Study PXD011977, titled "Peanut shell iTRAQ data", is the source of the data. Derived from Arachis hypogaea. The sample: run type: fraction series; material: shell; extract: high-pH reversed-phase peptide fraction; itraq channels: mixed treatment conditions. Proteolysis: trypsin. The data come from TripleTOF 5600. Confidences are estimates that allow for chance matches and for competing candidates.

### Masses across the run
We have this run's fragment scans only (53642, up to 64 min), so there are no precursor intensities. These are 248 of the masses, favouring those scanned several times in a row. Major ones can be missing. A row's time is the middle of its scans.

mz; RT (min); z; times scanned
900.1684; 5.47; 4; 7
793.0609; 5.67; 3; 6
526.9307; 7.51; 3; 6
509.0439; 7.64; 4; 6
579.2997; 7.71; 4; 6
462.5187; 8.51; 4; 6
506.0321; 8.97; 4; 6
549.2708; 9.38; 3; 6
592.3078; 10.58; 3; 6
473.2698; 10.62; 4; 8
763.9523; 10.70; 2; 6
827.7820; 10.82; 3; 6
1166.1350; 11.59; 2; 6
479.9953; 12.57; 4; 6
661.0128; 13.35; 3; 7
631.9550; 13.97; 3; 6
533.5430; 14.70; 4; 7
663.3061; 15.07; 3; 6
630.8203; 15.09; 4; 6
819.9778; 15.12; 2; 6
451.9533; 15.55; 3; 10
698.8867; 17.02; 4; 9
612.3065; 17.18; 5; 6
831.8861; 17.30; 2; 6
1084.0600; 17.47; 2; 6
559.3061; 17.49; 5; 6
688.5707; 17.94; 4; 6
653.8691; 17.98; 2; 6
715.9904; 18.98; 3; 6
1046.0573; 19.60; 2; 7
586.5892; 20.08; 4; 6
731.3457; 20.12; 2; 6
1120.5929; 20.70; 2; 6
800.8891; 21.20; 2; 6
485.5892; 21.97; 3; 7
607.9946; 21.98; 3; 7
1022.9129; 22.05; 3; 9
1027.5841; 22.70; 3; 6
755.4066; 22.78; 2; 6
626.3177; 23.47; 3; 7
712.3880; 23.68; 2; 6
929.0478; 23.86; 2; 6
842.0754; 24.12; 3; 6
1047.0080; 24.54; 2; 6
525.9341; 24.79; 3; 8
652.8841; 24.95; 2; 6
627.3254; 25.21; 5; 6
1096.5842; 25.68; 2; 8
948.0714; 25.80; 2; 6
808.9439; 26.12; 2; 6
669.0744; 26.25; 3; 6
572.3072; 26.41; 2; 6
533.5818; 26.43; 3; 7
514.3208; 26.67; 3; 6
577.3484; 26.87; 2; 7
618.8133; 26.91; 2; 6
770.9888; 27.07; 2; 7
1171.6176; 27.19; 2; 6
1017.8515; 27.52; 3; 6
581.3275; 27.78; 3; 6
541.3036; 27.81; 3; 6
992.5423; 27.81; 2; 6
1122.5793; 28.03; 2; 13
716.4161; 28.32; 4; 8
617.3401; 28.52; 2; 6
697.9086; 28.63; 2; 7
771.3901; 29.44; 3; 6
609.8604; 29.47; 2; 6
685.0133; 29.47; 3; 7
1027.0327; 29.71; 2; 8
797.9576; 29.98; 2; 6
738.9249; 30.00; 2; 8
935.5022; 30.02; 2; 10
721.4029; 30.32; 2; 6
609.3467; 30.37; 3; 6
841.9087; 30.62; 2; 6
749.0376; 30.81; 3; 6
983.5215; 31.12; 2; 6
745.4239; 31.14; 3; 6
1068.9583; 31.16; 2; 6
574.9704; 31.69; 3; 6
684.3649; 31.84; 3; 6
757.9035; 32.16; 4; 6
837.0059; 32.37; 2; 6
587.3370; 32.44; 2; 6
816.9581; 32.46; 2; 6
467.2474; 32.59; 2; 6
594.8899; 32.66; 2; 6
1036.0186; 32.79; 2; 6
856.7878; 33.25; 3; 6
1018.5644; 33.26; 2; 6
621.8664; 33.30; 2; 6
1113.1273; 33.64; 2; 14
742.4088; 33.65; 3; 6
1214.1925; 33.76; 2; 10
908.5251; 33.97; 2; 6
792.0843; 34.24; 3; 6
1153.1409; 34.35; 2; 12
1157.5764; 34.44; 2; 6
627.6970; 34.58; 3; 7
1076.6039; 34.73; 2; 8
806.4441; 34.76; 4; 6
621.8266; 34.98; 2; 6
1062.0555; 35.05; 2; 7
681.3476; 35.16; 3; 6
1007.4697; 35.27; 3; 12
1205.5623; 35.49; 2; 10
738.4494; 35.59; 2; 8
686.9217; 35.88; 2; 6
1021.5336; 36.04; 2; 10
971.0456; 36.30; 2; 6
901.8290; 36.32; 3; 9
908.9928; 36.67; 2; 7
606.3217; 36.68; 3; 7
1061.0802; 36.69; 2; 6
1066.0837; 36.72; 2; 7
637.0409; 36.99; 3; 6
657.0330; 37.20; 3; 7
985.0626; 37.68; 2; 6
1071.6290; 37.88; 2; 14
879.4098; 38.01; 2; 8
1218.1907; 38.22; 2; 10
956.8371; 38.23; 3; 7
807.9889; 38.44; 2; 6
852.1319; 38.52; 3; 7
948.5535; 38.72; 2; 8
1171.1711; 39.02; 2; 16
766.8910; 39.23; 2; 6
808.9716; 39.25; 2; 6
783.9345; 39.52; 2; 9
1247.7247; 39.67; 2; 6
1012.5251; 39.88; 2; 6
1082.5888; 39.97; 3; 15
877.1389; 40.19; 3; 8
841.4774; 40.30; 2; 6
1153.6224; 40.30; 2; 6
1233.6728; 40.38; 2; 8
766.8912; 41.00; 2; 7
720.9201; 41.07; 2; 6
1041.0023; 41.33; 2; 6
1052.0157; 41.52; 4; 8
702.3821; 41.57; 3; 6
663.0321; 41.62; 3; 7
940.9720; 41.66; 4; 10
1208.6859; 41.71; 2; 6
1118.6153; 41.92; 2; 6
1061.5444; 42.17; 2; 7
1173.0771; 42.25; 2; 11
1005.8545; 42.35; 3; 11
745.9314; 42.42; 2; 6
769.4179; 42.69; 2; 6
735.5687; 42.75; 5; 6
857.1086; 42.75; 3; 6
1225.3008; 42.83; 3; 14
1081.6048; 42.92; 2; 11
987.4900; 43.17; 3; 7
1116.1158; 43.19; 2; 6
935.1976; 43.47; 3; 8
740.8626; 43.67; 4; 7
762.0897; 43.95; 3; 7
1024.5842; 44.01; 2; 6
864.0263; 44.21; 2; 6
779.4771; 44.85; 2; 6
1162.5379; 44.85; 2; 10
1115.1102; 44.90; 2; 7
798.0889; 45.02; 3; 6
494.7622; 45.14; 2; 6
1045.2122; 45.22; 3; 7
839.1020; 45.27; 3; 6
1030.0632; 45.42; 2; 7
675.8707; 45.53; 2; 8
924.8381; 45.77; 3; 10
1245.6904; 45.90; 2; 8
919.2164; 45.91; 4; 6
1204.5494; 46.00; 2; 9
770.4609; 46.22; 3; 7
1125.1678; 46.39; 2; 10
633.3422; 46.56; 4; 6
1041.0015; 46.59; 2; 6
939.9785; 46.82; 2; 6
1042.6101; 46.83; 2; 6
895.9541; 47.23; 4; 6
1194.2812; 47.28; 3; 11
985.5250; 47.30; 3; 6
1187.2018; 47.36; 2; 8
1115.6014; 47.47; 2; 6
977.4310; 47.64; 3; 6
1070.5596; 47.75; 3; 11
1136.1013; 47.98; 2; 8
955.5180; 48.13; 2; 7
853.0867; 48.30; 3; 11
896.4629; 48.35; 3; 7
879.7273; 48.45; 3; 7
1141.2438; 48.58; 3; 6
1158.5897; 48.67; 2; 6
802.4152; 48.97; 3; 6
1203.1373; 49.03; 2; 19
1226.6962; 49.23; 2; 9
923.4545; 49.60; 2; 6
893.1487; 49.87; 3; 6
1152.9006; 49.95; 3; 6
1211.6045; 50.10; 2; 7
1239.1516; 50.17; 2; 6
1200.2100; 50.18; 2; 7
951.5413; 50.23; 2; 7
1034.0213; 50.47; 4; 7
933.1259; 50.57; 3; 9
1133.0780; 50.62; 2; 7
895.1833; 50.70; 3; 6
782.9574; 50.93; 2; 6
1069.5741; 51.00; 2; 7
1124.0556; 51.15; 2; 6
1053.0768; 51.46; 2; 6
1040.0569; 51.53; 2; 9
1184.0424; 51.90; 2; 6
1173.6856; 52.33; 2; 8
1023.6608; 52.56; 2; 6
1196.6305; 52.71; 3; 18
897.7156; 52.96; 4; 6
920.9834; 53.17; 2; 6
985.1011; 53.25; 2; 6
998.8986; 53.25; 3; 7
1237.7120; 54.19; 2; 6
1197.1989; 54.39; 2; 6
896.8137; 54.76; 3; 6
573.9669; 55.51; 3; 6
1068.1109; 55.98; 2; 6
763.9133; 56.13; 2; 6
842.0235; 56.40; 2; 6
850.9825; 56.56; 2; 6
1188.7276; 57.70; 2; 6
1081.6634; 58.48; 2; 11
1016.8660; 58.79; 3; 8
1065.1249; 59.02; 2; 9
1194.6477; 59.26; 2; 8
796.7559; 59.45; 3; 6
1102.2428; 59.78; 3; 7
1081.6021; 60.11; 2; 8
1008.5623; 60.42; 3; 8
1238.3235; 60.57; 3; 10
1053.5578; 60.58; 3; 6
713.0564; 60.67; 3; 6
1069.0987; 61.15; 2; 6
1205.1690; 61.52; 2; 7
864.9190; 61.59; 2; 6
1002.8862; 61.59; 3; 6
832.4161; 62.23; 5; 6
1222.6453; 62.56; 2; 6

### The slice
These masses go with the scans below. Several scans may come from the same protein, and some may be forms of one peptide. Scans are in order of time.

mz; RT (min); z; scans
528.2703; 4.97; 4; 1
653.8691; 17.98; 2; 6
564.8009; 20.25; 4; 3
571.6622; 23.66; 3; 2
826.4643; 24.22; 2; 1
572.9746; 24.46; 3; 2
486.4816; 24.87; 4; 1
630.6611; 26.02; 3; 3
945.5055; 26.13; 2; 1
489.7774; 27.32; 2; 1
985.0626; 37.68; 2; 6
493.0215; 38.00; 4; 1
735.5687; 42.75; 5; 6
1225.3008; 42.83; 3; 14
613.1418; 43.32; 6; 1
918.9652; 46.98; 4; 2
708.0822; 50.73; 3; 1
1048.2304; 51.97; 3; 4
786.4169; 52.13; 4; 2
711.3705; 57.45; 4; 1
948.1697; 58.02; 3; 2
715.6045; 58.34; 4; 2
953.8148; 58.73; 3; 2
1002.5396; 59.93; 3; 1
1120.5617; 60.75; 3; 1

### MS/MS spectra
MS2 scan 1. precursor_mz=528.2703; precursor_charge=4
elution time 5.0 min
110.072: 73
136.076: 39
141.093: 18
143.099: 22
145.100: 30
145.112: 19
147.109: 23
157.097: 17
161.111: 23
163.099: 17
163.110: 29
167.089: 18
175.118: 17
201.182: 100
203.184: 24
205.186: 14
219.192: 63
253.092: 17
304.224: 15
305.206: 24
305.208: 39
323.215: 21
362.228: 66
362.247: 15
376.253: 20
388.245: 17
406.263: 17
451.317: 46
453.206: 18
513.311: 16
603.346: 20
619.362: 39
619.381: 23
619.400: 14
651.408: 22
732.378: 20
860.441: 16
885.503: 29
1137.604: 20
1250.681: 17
Rank 1: (itraq8)-GPSGEQIHDYRDK(itraq8), very high
Protein: GOLD domain-containing protein (Ahy_A07g031016, A0A444YFW0)
Fragment matches: imm. H at 110.072, imm. Y at 136.076, b1 at 362.228, y1 at 451.317, b4 at 603.346, b5 at 732.378, b6 at 860.441, y4 at 885.503, y6 at 1137.604, y7 at 1250.681

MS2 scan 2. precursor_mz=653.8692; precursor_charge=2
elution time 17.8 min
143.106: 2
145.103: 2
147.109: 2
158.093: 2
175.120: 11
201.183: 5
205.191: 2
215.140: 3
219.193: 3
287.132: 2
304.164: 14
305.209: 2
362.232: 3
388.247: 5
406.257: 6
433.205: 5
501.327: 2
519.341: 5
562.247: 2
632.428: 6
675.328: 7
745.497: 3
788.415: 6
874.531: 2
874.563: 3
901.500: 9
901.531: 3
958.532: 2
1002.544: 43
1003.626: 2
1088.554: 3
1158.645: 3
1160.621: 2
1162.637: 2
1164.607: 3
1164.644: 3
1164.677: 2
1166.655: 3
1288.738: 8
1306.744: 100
Rank 1: (itraq8)-TLILEEER, very high
Protein: Small ribosomal subunit protein uS5 (Ahy_A02g005645, A0A445E7V8)
Fragment matches: y1-NH3 at 158.093, y1 at 175.120, y2-NH3 at 287.132, y2 at 304.164, b1 at 406.257, y3 at 433.205, b2-H2O at 501.327, b2 at 519.341, y4 at 562.247, b3 at 632.428, y5 at 675.328, y6 at 788.415, b5 at 874.563, y7 at 901.500

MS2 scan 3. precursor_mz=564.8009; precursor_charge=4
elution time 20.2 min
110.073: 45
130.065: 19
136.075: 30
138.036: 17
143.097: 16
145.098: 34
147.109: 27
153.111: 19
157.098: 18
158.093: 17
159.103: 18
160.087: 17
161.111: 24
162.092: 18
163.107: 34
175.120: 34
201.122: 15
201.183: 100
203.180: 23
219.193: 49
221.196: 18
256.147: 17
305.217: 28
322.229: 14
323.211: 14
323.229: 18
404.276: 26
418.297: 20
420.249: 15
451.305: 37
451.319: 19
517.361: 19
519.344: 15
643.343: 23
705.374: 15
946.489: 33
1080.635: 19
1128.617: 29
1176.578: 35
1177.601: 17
Rank 1: (itraq8)-K(itraq8)LDDTEFRNPWAR, high
Protein: RRM domain-containing protein (Ahy_B10g103849, A0A444X486)
Fragment matches: y1-NH3 at 158.093, y1 at 175.120, y7 at 946.489, b4 at 1080.635, y9 at 1176.578

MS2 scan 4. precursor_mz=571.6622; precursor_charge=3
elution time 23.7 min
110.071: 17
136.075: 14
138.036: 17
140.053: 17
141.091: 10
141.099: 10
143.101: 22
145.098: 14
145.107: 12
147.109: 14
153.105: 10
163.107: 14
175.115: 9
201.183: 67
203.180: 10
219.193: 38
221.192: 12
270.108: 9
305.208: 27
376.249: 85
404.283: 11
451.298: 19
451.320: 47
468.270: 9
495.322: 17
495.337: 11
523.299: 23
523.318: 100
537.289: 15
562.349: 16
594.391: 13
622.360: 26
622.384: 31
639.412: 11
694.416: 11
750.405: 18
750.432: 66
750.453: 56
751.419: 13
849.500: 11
Rank 1: (itraq8)-AFVQVLGNEK(itraq8), very high
Protein: NAD-dependent epimerase/dehydratase domain-containing protein (Ahy_A02g009633, A0A445EHL4)
Fragment matches: b1 at 376.249, y1 at 451.320, a2 at 495.322, b2 at 523.318, y2-H2O at 562.349, a3 at 594.391, b3 at 622.384, y3 at 694.416, b4 at 750.453, y4 at 751.419, b5 at 849.500

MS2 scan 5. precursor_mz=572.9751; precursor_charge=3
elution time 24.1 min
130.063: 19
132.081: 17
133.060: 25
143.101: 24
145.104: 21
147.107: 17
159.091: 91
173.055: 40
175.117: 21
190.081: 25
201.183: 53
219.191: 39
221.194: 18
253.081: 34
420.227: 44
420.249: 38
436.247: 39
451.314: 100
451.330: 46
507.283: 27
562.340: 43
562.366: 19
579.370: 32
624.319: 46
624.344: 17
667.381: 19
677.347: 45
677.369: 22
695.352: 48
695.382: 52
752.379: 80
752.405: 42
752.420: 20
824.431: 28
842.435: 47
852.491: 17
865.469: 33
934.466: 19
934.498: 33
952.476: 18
Rank 1: (itraq8)-DFGAGLSWQK(itraq8), very high
Protein: NAD(P)-binding domain-containing protein (Ahy_B03g068348, A0A445A9P7)
Fragment matches: imm. W at 159.091, b1 at 420.227, y1 at 451.314, y2-NH3 at 562.340, y2 at 579.370, b3 at 624.319, b4-H2O at 677.347, b4 at 695.352, b5 at 752.379, y4 at 852.491, b6 at 865.469, b7-H2O at 934.498, b7 at 952.476

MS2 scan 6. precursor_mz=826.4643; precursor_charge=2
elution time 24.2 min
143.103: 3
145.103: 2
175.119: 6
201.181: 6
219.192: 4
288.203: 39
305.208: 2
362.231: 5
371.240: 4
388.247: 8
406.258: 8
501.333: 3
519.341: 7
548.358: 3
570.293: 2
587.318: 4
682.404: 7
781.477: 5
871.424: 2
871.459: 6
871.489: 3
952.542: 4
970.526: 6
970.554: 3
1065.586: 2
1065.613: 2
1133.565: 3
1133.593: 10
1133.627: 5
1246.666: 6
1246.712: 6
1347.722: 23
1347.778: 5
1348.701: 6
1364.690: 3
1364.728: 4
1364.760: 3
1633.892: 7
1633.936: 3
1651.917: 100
Rank 1: (itraq8)-TIYVGNLPSDIR, very high
Protein: RRM domain-containing protein (Ahy_B10g103849, A0A444X486)
Fragment matches: y1 at 175.119, y2 at 288.203, b1 at 406.258, b2-H2O at 501.333, b2 at 519.341, y5-NH3 at 570.293, y5 at 587.318, b3 at 682.404, b4 at 781.477, y8 at 871.459, b6 at 952.542, y9 at 970.526, b7 at 1065.613, y10 at 1133.593, y11 at 1246.666, b10-NH3 at 1347.722, b10 at 1364.728, p at 1651.917

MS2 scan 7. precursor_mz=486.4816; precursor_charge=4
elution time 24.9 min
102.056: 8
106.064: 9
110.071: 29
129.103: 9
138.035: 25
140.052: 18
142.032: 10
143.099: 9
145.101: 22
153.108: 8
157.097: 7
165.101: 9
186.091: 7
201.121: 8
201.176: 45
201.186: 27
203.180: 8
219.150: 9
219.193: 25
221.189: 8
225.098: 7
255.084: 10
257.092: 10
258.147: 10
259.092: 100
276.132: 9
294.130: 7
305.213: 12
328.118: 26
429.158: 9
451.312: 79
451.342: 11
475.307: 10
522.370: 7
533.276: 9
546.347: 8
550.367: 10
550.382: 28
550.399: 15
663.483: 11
Rank 1: not identified

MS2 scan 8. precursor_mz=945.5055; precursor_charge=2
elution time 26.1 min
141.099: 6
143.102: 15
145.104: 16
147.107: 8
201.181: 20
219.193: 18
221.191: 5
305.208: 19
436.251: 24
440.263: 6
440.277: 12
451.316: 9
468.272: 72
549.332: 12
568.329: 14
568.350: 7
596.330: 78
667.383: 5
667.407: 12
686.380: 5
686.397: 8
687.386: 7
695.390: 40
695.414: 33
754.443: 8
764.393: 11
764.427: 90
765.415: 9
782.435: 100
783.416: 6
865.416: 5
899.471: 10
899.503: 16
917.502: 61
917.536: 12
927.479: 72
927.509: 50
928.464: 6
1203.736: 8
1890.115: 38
Rank 1: (itraq8)-MGEGWTC(cam)VITK(itraq8), high
Protein: Uncharacterized protein (Ahy_Scaffold1g107437, A0A444WVW5)
Fragment matches: b1 at 436.251, y1 at 451.316, b5 at 865.416

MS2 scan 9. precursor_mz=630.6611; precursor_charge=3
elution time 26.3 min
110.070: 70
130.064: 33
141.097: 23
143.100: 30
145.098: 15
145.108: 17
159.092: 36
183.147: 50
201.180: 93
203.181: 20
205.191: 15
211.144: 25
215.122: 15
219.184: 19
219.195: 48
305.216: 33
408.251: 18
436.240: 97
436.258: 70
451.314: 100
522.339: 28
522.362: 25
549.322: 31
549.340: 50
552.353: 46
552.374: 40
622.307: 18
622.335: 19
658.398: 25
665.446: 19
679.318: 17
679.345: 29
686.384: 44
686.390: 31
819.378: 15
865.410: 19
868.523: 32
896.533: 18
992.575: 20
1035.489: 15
The same neutral mass as scan 8, at another charge and at about the same time. Recurring here: that scan's b1, b5 and y1.
Rank 1: (itraq8)-MGEGWTC(cam)VITK(itraq8), very high
Protein: Uncharacterized protein (Ahy_Scaffold1g107437, A0A444WVW5)
Fragment matches: imm. W at 159.092, a1 at 408.251, b1 at 436.258, y1 at 451.314, y2 at 552.374, b3 at 622.307, y3 at 665.446, b4 at 679.345, b5 at 865.410

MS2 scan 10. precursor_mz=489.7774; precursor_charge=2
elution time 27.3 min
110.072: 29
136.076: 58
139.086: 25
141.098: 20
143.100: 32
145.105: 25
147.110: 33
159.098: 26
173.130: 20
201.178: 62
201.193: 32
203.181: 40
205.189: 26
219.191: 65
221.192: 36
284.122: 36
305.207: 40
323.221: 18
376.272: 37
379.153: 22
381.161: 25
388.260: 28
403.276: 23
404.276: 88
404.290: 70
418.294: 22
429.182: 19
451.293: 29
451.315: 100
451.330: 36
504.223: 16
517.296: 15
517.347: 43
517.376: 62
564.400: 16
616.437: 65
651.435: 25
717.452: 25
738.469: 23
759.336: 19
Rank 1: no confident match

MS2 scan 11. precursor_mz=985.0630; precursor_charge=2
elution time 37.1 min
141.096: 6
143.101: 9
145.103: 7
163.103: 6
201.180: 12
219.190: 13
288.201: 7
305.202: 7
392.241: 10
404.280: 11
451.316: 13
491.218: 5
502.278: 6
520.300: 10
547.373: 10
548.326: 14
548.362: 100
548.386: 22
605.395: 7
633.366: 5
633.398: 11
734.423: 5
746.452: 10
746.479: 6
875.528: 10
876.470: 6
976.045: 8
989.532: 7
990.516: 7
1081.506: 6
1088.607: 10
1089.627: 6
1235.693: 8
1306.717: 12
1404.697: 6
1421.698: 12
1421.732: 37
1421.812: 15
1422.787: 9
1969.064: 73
Rank 1: (itraq8)-SQLLENVFADPK(itraq8), very high
Protein: Pyruvate dehydrogenase E1 component subunit alpha (Ahy_A02g009653, A0A445EHL8)
Fragment matches: b1 at 392.241, y1 at 451.316, b2 at 520.300, y2 at 548.362, a3 at 605.395, b3 at 633.398, y4 at 734.423, b4 at 746.479, b5 at 875.528, p-H2O++ at 976.045, b6 at 989.532, b7 at 1088.607, b8 at 1235.693, b9 at 1306.717, b10-NH3 at 1404.697, b10 at 1421.732

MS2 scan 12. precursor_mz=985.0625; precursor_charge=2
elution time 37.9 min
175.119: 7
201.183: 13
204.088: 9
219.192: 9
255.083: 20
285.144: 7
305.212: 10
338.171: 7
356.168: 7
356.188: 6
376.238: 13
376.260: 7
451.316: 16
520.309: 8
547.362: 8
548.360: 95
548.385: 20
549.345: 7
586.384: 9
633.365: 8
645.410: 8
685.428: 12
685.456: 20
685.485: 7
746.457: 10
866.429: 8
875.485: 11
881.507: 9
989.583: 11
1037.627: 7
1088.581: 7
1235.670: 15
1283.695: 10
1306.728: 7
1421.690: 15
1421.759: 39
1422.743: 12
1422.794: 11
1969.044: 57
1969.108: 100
Same precursor as scan 11. Recurring here: scan 11's b2, b8, b9, b10, y1 and y2.
Rank 1: (itraq8)-SQLLENVFADPK(itraq8), very high
Protein: Pyruvate dehydrogenase E1 component subunit alpha (Ahy_A02g009653, A0A445EHL8)
Fragment matches: intact tag at 305.212, y1 at 451.316, b2 at 520.309, y2 at 548.360, b4 at 746.457, y5 at 881.507, b8 at 1235.670, b9 at 1306.728, b10 at 1421.759, p at 1969.108

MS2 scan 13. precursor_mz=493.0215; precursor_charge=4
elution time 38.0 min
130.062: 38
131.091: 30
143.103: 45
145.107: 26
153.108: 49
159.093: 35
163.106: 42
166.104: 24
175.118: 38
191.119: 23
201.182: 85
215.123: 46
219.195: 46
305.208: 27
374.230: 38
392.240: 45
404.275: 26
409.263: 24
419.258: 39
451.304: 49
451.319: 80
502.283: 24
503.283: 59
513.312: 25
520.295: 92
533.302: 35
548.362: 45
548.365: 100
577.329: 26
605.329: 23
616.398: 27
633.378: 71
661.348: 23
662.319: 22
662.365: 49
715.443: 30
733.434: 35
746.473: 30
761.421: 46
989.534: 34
Same neutral mass as scan 12, at another charge and at about the same time. Shared peaks include that scan's b4, y1 and y2.
Rank 1: (itraq8)-SQLLENVFADPK(itraq8), very high
Protein: Pyruvate dehydrogenase E1 component subunit alpha (Ahy_A02g009653, A0A445EHL8)
Fragment matches: intact tag at 305.208, b1 at 392.240, y1 at 451.319, b2-H2O at 502.283, b2-NH3 at 503.283, b2 at 520.295, y2 at 548.365, b3 at 633.378, b4 at 746.473, b6 at 989.534

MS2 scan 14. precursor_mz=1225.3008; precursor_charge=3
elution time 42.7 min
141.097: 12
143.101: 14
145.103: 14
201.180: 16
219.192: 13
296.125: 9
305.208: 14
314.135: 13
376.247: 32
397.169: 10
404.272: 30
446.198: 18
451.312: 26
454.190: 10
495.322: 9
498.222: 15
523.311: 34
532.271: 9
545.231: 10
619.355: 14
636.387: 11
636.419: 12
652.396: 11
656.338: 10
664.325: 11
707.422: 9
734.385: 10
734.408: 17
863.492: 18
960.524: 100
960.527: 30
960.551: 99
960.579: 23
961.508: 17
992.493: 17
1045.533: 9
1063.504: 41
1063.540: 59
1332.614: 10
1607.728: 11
Rank 1: (itraq8)-VSQN(deam)GSNAPGDGFAFFIAPTDTTIPPNSGGK(itraq8), moderate
Protein: Legume lectin domain-containing protein (Ahy_A07g036498, A0A445CGD5), if the peptide is right
Fragment matches: int(PTD-H2O) at 296.125, int(PTD) at 314.135, y1 at 451.312, y4 at 652.396, b4 at 734.408, y6 at 863.492, y16++ at 960.524, y7 at 960.551, b7 at 992.493, b8-H2O at 1045.533, b8 at 1063.540, b11 at 1332.614

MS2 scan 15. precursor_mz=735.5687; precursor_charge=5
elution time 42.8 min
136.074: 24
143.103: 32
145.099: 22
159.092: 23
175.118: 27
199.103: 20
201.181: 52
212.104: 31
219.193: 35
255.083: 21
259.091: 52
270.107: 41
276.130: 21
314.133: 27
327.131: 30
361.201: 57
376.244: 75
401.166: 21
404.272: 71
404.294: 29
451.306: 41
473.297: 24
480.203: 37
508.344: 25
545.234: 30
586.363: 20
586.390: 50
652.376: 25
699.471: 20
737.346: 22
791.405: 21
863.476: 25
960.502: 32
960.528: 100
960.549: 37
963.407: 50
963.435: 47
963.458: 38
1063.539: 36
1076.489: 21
Rank 1: (itraq8)-VSQN(deam)GSNAPGDGFAFFIAPTDTTIPPNSGGK(itraq8), low; alternatively (itraq8)-VSQNGSN(deam)APGDGFAFFIAPTDTTIPPNSGGK(itraq8), very low
Same sequence; the site is what is uncertain.
Protein: Legume lectin domain-containing protein (Ahy_A07g036498, A0A445CGD5), if the peptide is right
Fragment matches under the best match: b2-H2O at 473.297, y2 at 508.344, y16++ at 960.528, y7 at 960.549, b8 at 1063.539

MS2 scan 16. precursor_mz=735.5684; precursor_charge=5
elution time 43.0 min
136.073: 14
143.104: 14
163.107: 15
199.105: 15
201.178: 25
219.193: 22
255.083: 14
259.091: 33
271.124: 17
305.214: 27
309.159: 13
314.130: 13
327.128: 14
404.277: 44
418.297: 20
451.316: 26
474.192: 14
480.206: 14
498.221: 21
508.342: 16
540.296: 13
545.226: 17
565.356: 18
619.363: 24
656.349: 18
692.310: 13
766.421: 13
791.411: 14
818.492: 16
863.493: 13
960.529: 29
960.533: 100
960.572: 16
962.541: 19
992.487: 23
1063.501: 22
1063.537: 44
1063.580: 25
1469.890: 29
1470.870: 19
Rank 1: (itraq8)-VSQN(deam)GSNAPGDGFAFFIAPTDTTIPPNSGGK(itraq8), high
Protein: Legume lectin domain-containing protein (Ahy_A07g036498, A0A445CGD5)
Fragment matches: int(PT) at 199.105, int(PTD) at 314.130, int(PGDG) at 327.128, b1 at 404.277, y1 at 451.316, int(PGDGF) at 474.192, y2 at 508.342, y3 at 565.356, b3 at 619.363, y5 at 766.421, b5 at 791.411, y6 at 863.493, y16++ at 960.529, y7 at 960.533, b7 at 992.487, b8 at 1063.537

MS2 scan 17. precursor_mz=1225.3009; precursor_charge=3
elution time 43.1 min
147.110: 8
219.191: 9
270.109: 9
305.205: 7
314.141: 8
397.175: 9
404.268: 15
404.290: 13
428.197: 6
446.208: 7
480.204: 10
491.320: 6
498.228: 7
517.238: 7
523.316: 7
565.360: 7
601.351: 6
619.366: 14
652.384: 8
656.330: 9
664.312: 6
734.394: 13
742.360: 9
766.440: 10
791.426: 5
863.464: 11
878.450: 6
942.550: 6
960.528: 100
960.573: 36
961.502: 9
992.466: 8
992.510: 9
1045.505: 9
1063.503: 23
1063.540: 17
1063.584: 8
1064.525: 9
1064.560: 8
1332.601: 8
Same neutral mass as scan 16, at another charge and at about the same time. The peaks in common include scan 16's b3, b5, b8, y3 and y7.
Rank 1: (itraq8)-VSQN(deam)GSNAPGDGFAFFIAPTDTTIPPNSGGK(itraq8), high
Protein: Legume lectin domain-containing protein (Ahy_A07g036498, A0A445CGD5)
Fragment matches: int(PGD) at 270.109, b2 at 491.320, y3 at 565.360, b3-H2O at 601.351, b3 at 619.366, y4 at 652.384, b4 at 734.394, y5 at 766.440, b5 at 791.426, b6 at 878.450, y7 at 960.528, b7 at 992.510, b8-H2O at 1045.505, b8 at 1063.540

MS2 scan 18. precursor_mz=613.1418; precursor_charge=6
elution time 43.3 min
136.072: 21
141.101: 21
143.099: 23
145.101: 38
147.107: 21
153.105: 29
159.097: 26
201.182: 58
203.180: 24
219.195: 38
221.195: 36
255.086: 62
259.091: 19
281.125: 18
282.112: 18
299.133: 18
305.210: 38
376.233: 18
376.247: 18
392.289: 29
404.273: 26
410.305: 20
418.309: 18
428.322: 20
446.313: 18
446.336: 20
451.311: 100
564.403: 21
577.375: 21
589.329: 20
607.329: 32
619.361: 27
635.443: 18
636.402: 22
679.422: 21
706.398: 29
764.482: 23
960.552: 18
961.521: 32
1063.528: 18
Rank 1: (itraq8)-VSQN(deam)GSNAPGDGFAFFIAPTDTTIPPNSGGK(itraq8), very low; alternatively (itraq8)-VSQNGSN(deam)APGDGFAFFIAPTDTTIPPNSGGK(itraq8), very low
Same sequence; the site is what is uncertain.
Protein: Legume lectin domain-containing protein (Ahy_A07g036498, A0A445CGD5), if the peptide is right
Fragment matches under the best match: intact tag at 305.210, y1 at 451.311, b3 at 619.361, y7 at 960.552, b8 at 1063.528

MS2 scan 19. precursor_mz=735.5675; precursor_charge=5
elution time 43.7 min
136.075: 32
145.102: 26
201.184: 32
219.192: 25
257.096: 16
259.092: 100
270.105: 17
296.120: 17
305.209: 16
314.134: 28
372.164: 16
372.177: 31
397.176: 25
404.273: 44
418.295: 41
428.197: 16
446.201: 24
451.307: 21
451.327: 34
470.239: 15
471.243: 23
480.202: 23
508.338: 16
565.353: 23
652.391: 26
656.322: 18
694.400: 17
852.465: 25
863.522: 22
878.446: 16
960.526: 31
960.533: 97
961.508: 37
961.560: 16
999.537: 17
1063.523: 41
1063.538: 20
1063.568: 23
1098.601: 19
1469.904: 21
The same precursor as scan 16. Recurring here: that scan's b1, b8, y2, y3, y7 and y16++.
Rank 1: (itraq8)-VSQN(deam)GSNAPGDGFAFFIAPTDTTIPPNSGGK(itraq8), high
Protein: Legume lectin domain-containing protein (Ahy_A07g036498, A0A445CGD5)
Fragment matches: int(PGD) at 270.105, intact tag at 305.209, int(PTD) at 314.134, b1 at 404.273, y2 at 508.338, y3 at 565.353, y4 at 652.391, b6 at 878.446, y16++ at 960.526, y7 at 960.533, b8 at 1063.538

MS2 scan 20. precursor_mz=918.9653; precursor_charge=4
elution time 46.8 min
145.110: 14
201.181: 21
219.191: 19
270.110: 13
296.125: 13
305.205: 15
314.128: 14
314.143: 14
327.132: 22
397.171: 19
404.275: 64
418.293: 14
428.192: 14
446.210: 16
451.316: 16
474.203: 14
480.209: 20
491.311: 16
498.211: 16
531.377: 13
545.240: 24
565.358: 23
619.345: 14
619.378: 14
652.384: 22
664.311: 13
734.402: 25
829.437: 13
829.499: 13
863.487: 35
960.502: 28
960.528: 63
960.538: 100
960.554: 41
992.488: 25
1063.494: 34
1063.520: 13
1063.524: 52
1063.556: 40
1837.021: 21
Relative to scan 19, this peptide measures about 0.97 Da lighter. Shared peaks include that scan's b1, y3, y4, y7 and y16++.
Rank 1: (itraq8)-VSQNGSNAPGDGFAFFIAPTDTTIPPNSGGK(itraq8), high
Protein: Legume lectin domain-containing protein (Ahy_A07g036498, A0A445CGD5)
Fragment matches: b1 at 404.275, y1 at 451.316, b2 at 491.311, y3 at 565.358, b3 at 619.378, y4 at 652.384, y6 at 863.487, y16++ at 960.528, y7 at 960.538

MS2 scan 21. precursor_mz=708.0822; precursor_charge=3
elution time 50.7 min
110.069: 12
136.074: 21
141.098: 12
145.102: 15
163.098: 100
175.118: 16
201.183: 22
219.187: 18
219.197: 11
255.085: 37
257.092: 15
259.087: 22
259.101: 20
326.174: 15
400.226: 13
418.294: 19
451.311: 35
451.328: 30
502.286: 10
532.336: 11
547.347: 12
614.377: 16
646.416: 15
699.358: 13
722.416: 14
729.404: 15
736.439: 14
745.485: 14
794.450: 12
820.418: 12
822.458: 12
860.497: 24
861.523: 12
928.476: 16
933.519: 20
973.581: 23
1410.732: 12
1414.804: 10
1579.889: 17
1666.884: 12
Rank 1: (itraq8)-IEVVDLVSGGLGEVK(itraq8), very high
Protein: Cytidyltransferase-like domain-containing protein (Ahy_A06g029910, A0A445CUJ8)
Fragment matches: b1 at 418.294, y1 at 451.311, b2 at 547.347, b3 at 646.416, y4 at 736.439, b4 at 745.485, b5 at 860.497, b6 at 973.581

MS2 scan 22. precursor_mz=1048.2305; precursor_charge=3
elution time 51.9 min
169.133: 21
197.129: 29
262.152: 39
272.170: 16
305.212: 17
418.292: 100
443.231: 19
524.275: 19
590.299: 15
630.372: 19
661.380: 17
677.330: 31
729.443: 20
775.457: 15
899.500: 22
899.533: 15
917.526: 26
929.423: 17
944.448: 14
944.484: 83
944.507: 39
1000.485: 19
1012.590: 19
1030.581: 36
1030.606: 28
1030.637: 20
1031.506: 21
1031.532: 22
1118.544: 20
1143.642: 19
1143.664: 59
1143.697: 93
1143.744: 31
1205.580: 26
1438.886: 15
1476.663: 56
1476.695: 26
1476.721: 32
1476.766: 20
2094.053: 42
Rank 1: (itraq8)-LPDVTSLIPVVNNPSSSSSPGLSFGNPR, very high
Protein: NAD(P)-binding domain-containing protein (Ahy_B03g068348, A0A445A9P7)
Fragment matches: int(PV-CO) at 169.133, int(PV) at 197.129, y2 at 272.170, intact tag at 305.212, b1 at 418.292, y4 at 443.231, int(PVVNN) at 524.275, y5 at 590.299, b3 at 630.372, y6 at 677.330, b4 at 729.443, b6-H2O at 899.500, b6 at 917.526, y9 at 944.484, y20++ at 1000.485, b7-H2O at 1012.590, b7 at 1030.606, y10 at 1031.532, y11 at 1118.544, b8 at 1143.697, y12 at 1205.580, b11 at 1438.886, y15 at 1476.695

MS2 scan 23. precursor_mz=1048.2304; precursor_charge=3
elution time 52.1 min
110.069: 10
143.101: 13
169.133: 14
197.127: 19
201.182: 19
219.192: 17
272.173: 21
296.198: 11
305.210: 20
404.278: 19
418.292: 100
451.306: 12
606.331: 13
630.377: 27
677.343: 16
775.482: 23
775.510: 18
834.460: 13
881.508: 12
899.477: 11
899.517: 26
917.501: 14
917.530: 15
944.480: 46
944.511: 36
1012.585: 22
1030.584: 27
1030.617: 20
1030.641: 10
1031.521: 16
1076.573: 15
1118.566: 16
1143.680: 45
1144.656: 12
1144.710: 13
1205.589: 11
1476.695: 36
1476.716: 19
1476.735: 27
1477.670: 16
The same precursor as scan 22 and at about the same time. The peaks in common include scan 22's b8, y2, y6, y9, y10, y11, y12 and y15.
Rank 1: (itraq8)-LPDVTSLIPVVNNPSSSSSPGLSFGNPR, high
Protein: NAD(P)-binding domain-containing protein (Ahy_B03g068348, A0A445A9P7)
Fragment matches: int(PV-CO) at 169.133, int(PV) at 197.127, y2 at 272.173, int(PVV) at 296.198, b1 at 418.292, b3 at 630.377, y6 at 677.343, b6-H2O at 899.517, b6 at 917.530, y9 at 944.480, b7-H2O at 1012.585, b7 at 1030.617, y10 at 1031.521, y11 at 1118.566, b8 at 1143.680, y12 at 1205.589, y15 at 1476.716

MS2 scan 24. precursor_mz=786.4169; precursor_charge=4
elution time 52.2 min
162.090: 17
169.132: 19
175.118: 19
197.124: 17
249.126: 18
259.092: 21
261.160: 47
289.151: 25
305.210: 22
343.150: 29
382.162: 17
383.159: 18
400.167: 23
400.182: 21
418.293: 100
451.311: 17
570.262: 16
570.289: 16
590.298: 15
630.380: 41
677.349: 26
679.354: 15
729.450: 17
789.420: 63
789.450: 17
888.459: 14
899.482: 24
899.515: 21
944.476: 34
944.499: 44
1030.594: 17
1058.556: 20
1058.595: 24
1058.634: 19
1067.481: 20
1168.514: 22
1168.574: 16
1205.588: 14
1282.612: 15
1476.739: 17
The same neutral mass as scan 23, in a different charge state and at about the same time. Shared peaks include scan 23's b1, b3, b7, y6, y9 and y12.
Rank 1: (itraq8)-LPDVTSLIPVVNNPSSSSSPGLSFGNPR, high
Protein: NAD(P)-binding domain-containing protein (Ahy_B03g068348, A0A445A9P7)
Fragment matches: y1 at 175.118, intact tag at 305.210, b1 at 418.293, y5 at 590.298, b3 at 630.380, y6 at 677.349, b4 at 729.450, b6-H2O at 899.515, y9 at 944.499, b7 at 1030.594, y12 at 1205.588

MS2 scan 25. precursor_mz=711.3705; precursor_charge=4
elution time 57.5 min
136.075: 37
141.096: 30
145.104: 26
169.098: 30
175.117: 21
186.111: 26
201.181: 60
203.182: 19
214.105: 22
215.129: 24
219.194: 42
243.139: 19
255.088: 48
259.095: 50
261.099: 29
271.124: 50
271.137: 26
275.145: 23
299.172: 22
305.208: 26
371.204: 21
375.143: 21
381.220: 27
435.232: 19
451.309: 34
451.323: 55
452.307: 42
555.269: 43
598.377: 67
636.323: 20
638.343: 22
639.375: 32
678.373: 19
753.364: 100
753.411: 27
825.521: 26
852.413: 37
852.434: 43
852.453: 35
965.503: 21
Rank 1: (itraq8)-FADDVIEASDGIVYFSVASTK(itraq8), low
Protein: Strictosidine synthase conserved region domain-containing protein (Ahy_A03g013770, A0A445DW73), if the peptide is right
Fragment matches: imm. Y at 136.075, y1 at 451.323, b3 at 638.343, b4 at 753.364, b5 at 852.434

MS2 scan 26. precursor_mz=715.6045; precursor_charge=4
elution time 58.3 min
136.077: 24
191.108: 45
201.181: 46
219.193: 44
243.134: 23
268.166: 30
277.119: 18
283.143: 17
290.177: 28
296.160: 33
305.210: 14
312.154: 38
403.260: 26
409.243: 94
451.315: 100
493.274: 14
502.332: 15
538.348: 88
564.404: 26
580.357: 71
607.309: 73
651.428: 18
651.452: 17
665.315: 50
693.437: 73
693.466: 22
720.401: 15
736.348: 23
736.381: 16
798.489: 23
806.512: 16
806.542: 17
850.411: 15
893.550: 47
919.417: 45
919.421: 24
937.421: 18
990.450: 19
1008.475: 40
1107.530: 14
Rank 1: (itraq8)-GMGDANSAVAYFEESVEFLSK(itraq8), very high
Protein: RING-type domain-containing protein (Ahy_B10g106212, A0A444XA30)
Fragment matches: imm. Y at 136.077, intact tag at 305.210, y1 at 451.315, b2 at 493.274, y2 at 538.348, y3 at 651.428, b4 at 665.315, b5 at 736.348, y4 at 798.489, b6 at 850.411, b7-H2O at 919.421, b7 at 937.421, b8-H2O at 990.450, b8 at 1008.475, b9 at 1107.530

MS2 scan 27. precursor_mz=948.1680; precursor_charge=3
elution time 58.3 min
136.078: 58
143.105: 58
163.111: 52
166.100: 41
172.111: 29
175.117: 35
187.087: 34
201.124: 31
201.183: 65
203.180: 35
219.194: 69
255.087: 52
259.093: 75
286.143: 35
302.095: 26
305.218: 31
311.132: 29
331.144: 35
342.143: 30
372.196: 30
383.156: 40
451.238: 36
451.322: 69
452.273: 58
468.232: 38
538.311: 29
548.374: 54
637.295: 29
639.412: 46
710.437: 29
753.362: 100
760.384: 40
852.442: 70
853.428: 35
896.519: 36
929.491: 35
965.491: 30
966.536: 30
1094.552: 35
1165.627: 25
Rank 1: (itraq8)-FADDVIEASDGIVYFSVASTK(itraq8), high
Protein: Strictosidine synthase conserved region domain-containing protein (Ahy_A03g013770, A0A445DW73)
Fragment matches: imm. Y at 136.078, int(ADD) at 302.095, y1 at 451.322, b1 at 452.273, y4 at 710.437, b4 at 753.362, b5 at 852.442, y6 at 896.519, b7 at 1094.552, b8 at 1165.627

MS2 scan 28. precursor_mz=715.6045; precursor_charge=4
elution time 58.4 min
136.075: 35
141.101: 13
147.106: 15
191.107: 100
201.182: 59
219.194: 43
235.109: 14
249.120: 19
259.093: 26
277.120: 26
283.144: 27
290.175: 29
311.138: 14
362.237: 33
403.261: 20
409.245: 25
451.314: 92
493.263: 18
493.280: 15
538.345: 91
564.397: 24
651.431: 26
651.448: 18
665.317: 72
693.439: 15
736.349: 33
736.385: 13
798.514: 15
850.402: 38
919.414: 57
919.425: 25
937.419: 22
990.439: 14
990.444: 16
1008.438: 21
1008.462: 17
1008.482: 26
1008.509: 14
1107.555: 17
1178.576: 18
Same precursor as scan 26 and at about the same time. Recurring here: scan 26's b5, b6, b7, b8, b9, y1, y2 and y3.
Rank 1: (itraq8)-GMGDANSAVAYFEESVEFLSK(itraq8), very high
Protein: RING-type domain-containing protein (Ahy_B10g106212, A0A444XA30)
Fragment matches: imm. Y at 136.075, int(AY) at 235.109, int(EE) at 259.093, int(FE) at 277.120, int(YF-CO) at 283.144, int(YF) at 311.138, b1 at 362.237, y1 at 451.314, b2 at 493.280, y2 at 538.345, y3 at 651.431, b4 at 665.317, b5 at 736.349, y4 at 798.514, b6 at 850.402, b7-H2O at 919.425, b7 at 937.419, b8-H2O at 990.444, b8 at 1008.482, b9 at 1107.555, b10 at 1178.576

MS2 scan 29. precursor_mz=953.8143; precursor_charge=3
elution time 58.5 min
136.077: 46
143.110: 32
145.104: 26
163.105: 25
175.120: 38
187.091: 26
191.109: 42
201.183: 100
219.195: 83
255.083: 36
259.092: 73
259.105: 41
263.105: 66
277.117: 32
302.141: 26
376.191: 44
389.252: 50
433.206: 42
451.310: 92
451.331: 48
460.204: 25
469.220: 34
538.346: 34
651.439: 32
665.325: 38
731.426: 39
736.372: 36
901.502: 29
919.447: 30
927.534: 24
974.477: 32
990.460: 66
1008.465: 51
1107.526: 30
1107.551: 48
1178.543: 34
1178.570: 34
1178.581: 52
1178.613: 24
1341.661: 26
The same neutral mass as scan 26, at another charge and at about the same time. The peaks in common include scan 26's b4, b8, b9, y1, y2 and y3.
Rank 1: (itraq8)-GMGDANSAVAYFEESVEFLSK(itraq8), very high
Protein: RING-type domain-containing protein (Ahy_B10g106212, A0A444XA30)
Fragment matches: imm. Y at 136.077, int(VEF) at 376.191, y1 at 451.310, y2 at 538.346, y3 at 651.439, b4 at 665.325, b5 at 736.372, y5 at 927.534, b8-H2O at 990.460, b8 at 1008.465, b9 at 1107.551, b10 at 1178.581, b11 at 1341.661

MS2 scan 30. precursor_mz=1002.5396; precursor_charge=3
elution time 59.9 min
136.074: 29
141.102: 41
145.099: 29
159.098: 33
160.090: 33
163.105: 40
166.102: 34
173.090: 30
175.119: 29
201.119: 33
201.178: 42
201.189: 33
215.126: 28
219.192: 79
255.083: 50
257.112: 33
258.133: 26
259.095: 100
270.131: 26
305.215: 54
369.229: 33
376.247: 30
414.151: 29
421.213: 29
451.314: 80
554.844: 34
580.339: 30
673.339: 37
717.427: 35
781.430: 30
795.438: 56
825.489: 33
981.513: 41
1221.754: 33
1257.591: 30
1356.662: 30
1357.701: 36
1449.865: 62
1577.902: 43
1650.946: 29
Rank 1: (itraq8)-K(itraq8)IEELLDEAVEFADESPLPPR, high
Protein: a variant or close relative of Pyruvate dehydrogenase E1 component subunit alpha (Ahy_A02g009653, A0A445EHL8)
Fragment matches: y1 at 175.119, intact tag at 305.215, y3 at 369.229, b4++ at 554.844, y7 at 795.438, b9++ at 825.489, y9 at 981.513, b5 at 1221.754, y11 at 1257.591, y12 at 1356.662, b7 at 1449.865

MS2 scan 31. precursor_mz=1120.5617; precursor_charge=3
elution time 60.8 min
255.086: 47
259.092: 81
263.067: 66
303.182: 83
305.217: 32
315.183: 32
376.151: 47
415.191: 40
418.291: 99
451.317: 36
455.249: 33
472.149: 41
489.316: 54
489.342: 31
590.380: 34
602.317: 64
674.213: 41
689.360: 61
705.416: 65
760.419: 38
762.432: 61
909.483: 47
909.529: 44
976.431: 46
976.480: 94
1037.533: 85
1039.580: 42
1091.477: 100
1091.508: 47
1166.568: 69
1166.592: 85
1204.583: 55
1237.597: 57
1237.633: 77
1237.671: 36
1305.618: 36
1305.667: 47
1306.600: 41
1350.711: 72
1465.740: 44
Rank 1: (itraq8)-LATDGFQEAIDM(ox)LESLTLDSEASGLEQR, very high
Protein: a variant or close relative of RING-type domain-containing protein (Ahy_B10g106212, A0A444XA30)
Fragment matches: int(DM(ox)) at 263.067, y2 at 303.182, int(IDM(ox)) at 376.151, y3-NH3 at 415.191, b1 at 418.291, b2 at 489.342, b3 at 590.380, y5 at 602.317, y6 at 689.360, b4 at 705.416, b5 at 762.432, b6 at 909.483, y9 at 976.480, y10 at 1091.508, b8 at 1166.592, y11 at 1204.583, b9 at 1237.633, y12 at 1305.618, b10 at 1350.711, b11 at 1465.740

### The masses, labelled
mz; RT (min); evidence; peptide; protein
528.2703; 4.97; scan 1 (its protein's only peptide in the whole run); (itraq8)-GPSGEQIHDYRDK(itraq8); GOLD domain-containing protein (A0A444YFW0) (rests on one peptide)
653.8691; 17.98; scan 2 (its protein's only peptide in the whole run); (itraq8)-TLILEEER; Small ribosomal subunit protein uS5 (A0A445E7V8) (rests on one peptide)
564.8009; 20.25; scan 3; (itraq8)-K(itraq8)LDDTEFRNPWAR; RRM domain-containing protein (A0A444X486)
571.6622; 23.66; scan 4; (itraq8)-AFVQVLGNEK(itraq8); NAD-dependent epimerase/dehydratase domain-containing protein (A0A445EHL4)
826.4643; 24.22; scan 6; (itraq8)-TIYVGNLPSDIR; RRM domain-containing protein (A0A444X486)
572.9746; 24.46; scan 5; (itraq8)-DFGAGLSWQK(itraq8); NAD(P)-binding domain-containing protein (A0A445A9P7)
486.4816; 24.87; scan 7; unknown; -
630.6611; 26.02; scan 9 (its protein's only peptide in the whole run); (itraq8)-MGEGWTC(cam)VITK(itraq8); Uncharacterized protein (A0A444WVW5) (rests on one peptide)
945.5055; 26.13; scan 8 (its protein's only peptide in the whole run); (itraq8)-MGEGWTC(cam)VITK(itraq8); Uncharacterized protein (A0A444WVW5) (rests on one peptide)
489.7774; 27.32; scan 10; unknown; -
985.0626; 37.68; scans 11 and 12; (itraq8)-SQLLENVFADPK(itraq8); Pyruvate dehydrogenase E1 component subunit alpha (A0A445EHL8)
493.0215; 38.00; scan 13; (itraq8)-SQLLENVFADPK(itraq8); Pyruvate dehydrogenase E1 component subunit alpha (A0A445EHL8)
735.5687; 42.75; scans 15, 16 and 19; (itraq8)-VSQN(deam)GSNAPGDGFAFFIAPTDTTIPPNSGGK(itraq8); Legume lectin domain-containing protein (A0A445CGD5)
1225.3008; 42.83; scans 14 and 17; (itraq8)-VSQN(deam)GSNAPGDGFAFFIAPTDTTIPPNSGGK(itraq8); Legume lectin domain-containing protein (A0A445CGD5)
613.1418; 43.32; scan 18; (itraq8)-VSQN(deam)GSNAPGDGFAFFIAPTDTTIPPNSGGK(itraq8) (only a guess); Legume lectin domain-containing protein (A0A445CGD5), if the peptide is right
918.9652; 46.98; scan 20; (itraq8)-VSQNGSNAPGDGFAFFIAPTDTTIPPNSGGK(itraq8); Legume lectin domain-containing protein (A0A445CGD5)
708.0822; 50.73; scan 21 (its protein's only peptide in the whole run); (itraq8)-IEVVDLVSGGLGEVK(itraq8); Cytidyltransferase-like domain-containing protein (A0A445CUJ8) (rests on one peptide)
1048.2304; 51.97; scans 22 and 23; (itraq8)-LPDVTSLIPVVNNPSSSSSPGLSFGNPR; NAD(P)-binding domain-containing protein (A0A445A9P7)
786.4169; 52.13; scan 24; (itraq8)-LPDVTSLIPVVNNPSSSSSPGLSFGNPR; NAD(P)-binding domain-containing protein (A0A445A9P7)
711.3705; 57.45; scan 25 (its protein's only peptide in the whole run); (itraq8)-FADDVIEASDGIVYFSVASTK(itraq8) (uncertain); Strictosidine synthase conserved region domain-containing protein (A0A445DW73), if the peptide is right (rests on one peptide)
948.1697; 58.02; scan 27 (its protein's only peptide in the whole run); (itraq8)-FADDVIEASDGIVYFSVASTK(itraq8); Strictosidine synthase conserved region domain-containing protein (A0A445DW73) (rests on one peptide)
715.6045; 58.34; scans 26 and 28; (itraq8)-GMGDANSAVAYFEESVEFLSK(itraq8); RING-type domain-containing protein (A0A444XA30)
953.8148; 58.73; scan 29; (itraq8)-GMGDANSAVAYFEESVEFLSK(itraq8); RING-type domain-containing protein (A0A444XA30)
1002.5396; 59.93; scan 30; (itraq8)-K(itraq8)IEELLDEAVEFADESPLPPR; a variant or close relative of Pyruvate dehydrogenase E1 component subunit alpha (A0A445EHL8)
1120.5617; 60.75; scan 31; (itraq8)-LATDGFQEAIDM(ox)LESLTLDSEASGLEQR; a variant or close relative of RING-type domain-containing protein (A0A444XA30)

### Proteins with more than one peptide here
- Scans 3 and 6: 2 peptides of RRM domain-containing protein (Ahy_B10g103849, A0A444X486). These scans cover residues 8-19 and 173-185 of its 258 residues.
- Scans 5, 22, 23 and 24: 2 peptides of NAD(P)-binding domain-containing protein (Ahy_B03g068348, A0A445A9P7). These scans cover residues 72-99 and 428-437 of its 522 residues.
- Scans 11, 12, 13 and 30: 2 peptides of Pyruvate dehydrogenase E1 component subunit alpha (Ahy_A02g009653, A0A445EHL8) or of its close relatives.
- Scans 26, 28, 29 and 31: 2 peptides of RING-type domain-containing protein (Ahy_B10g106212, A0A444XA30) or of its close relatives.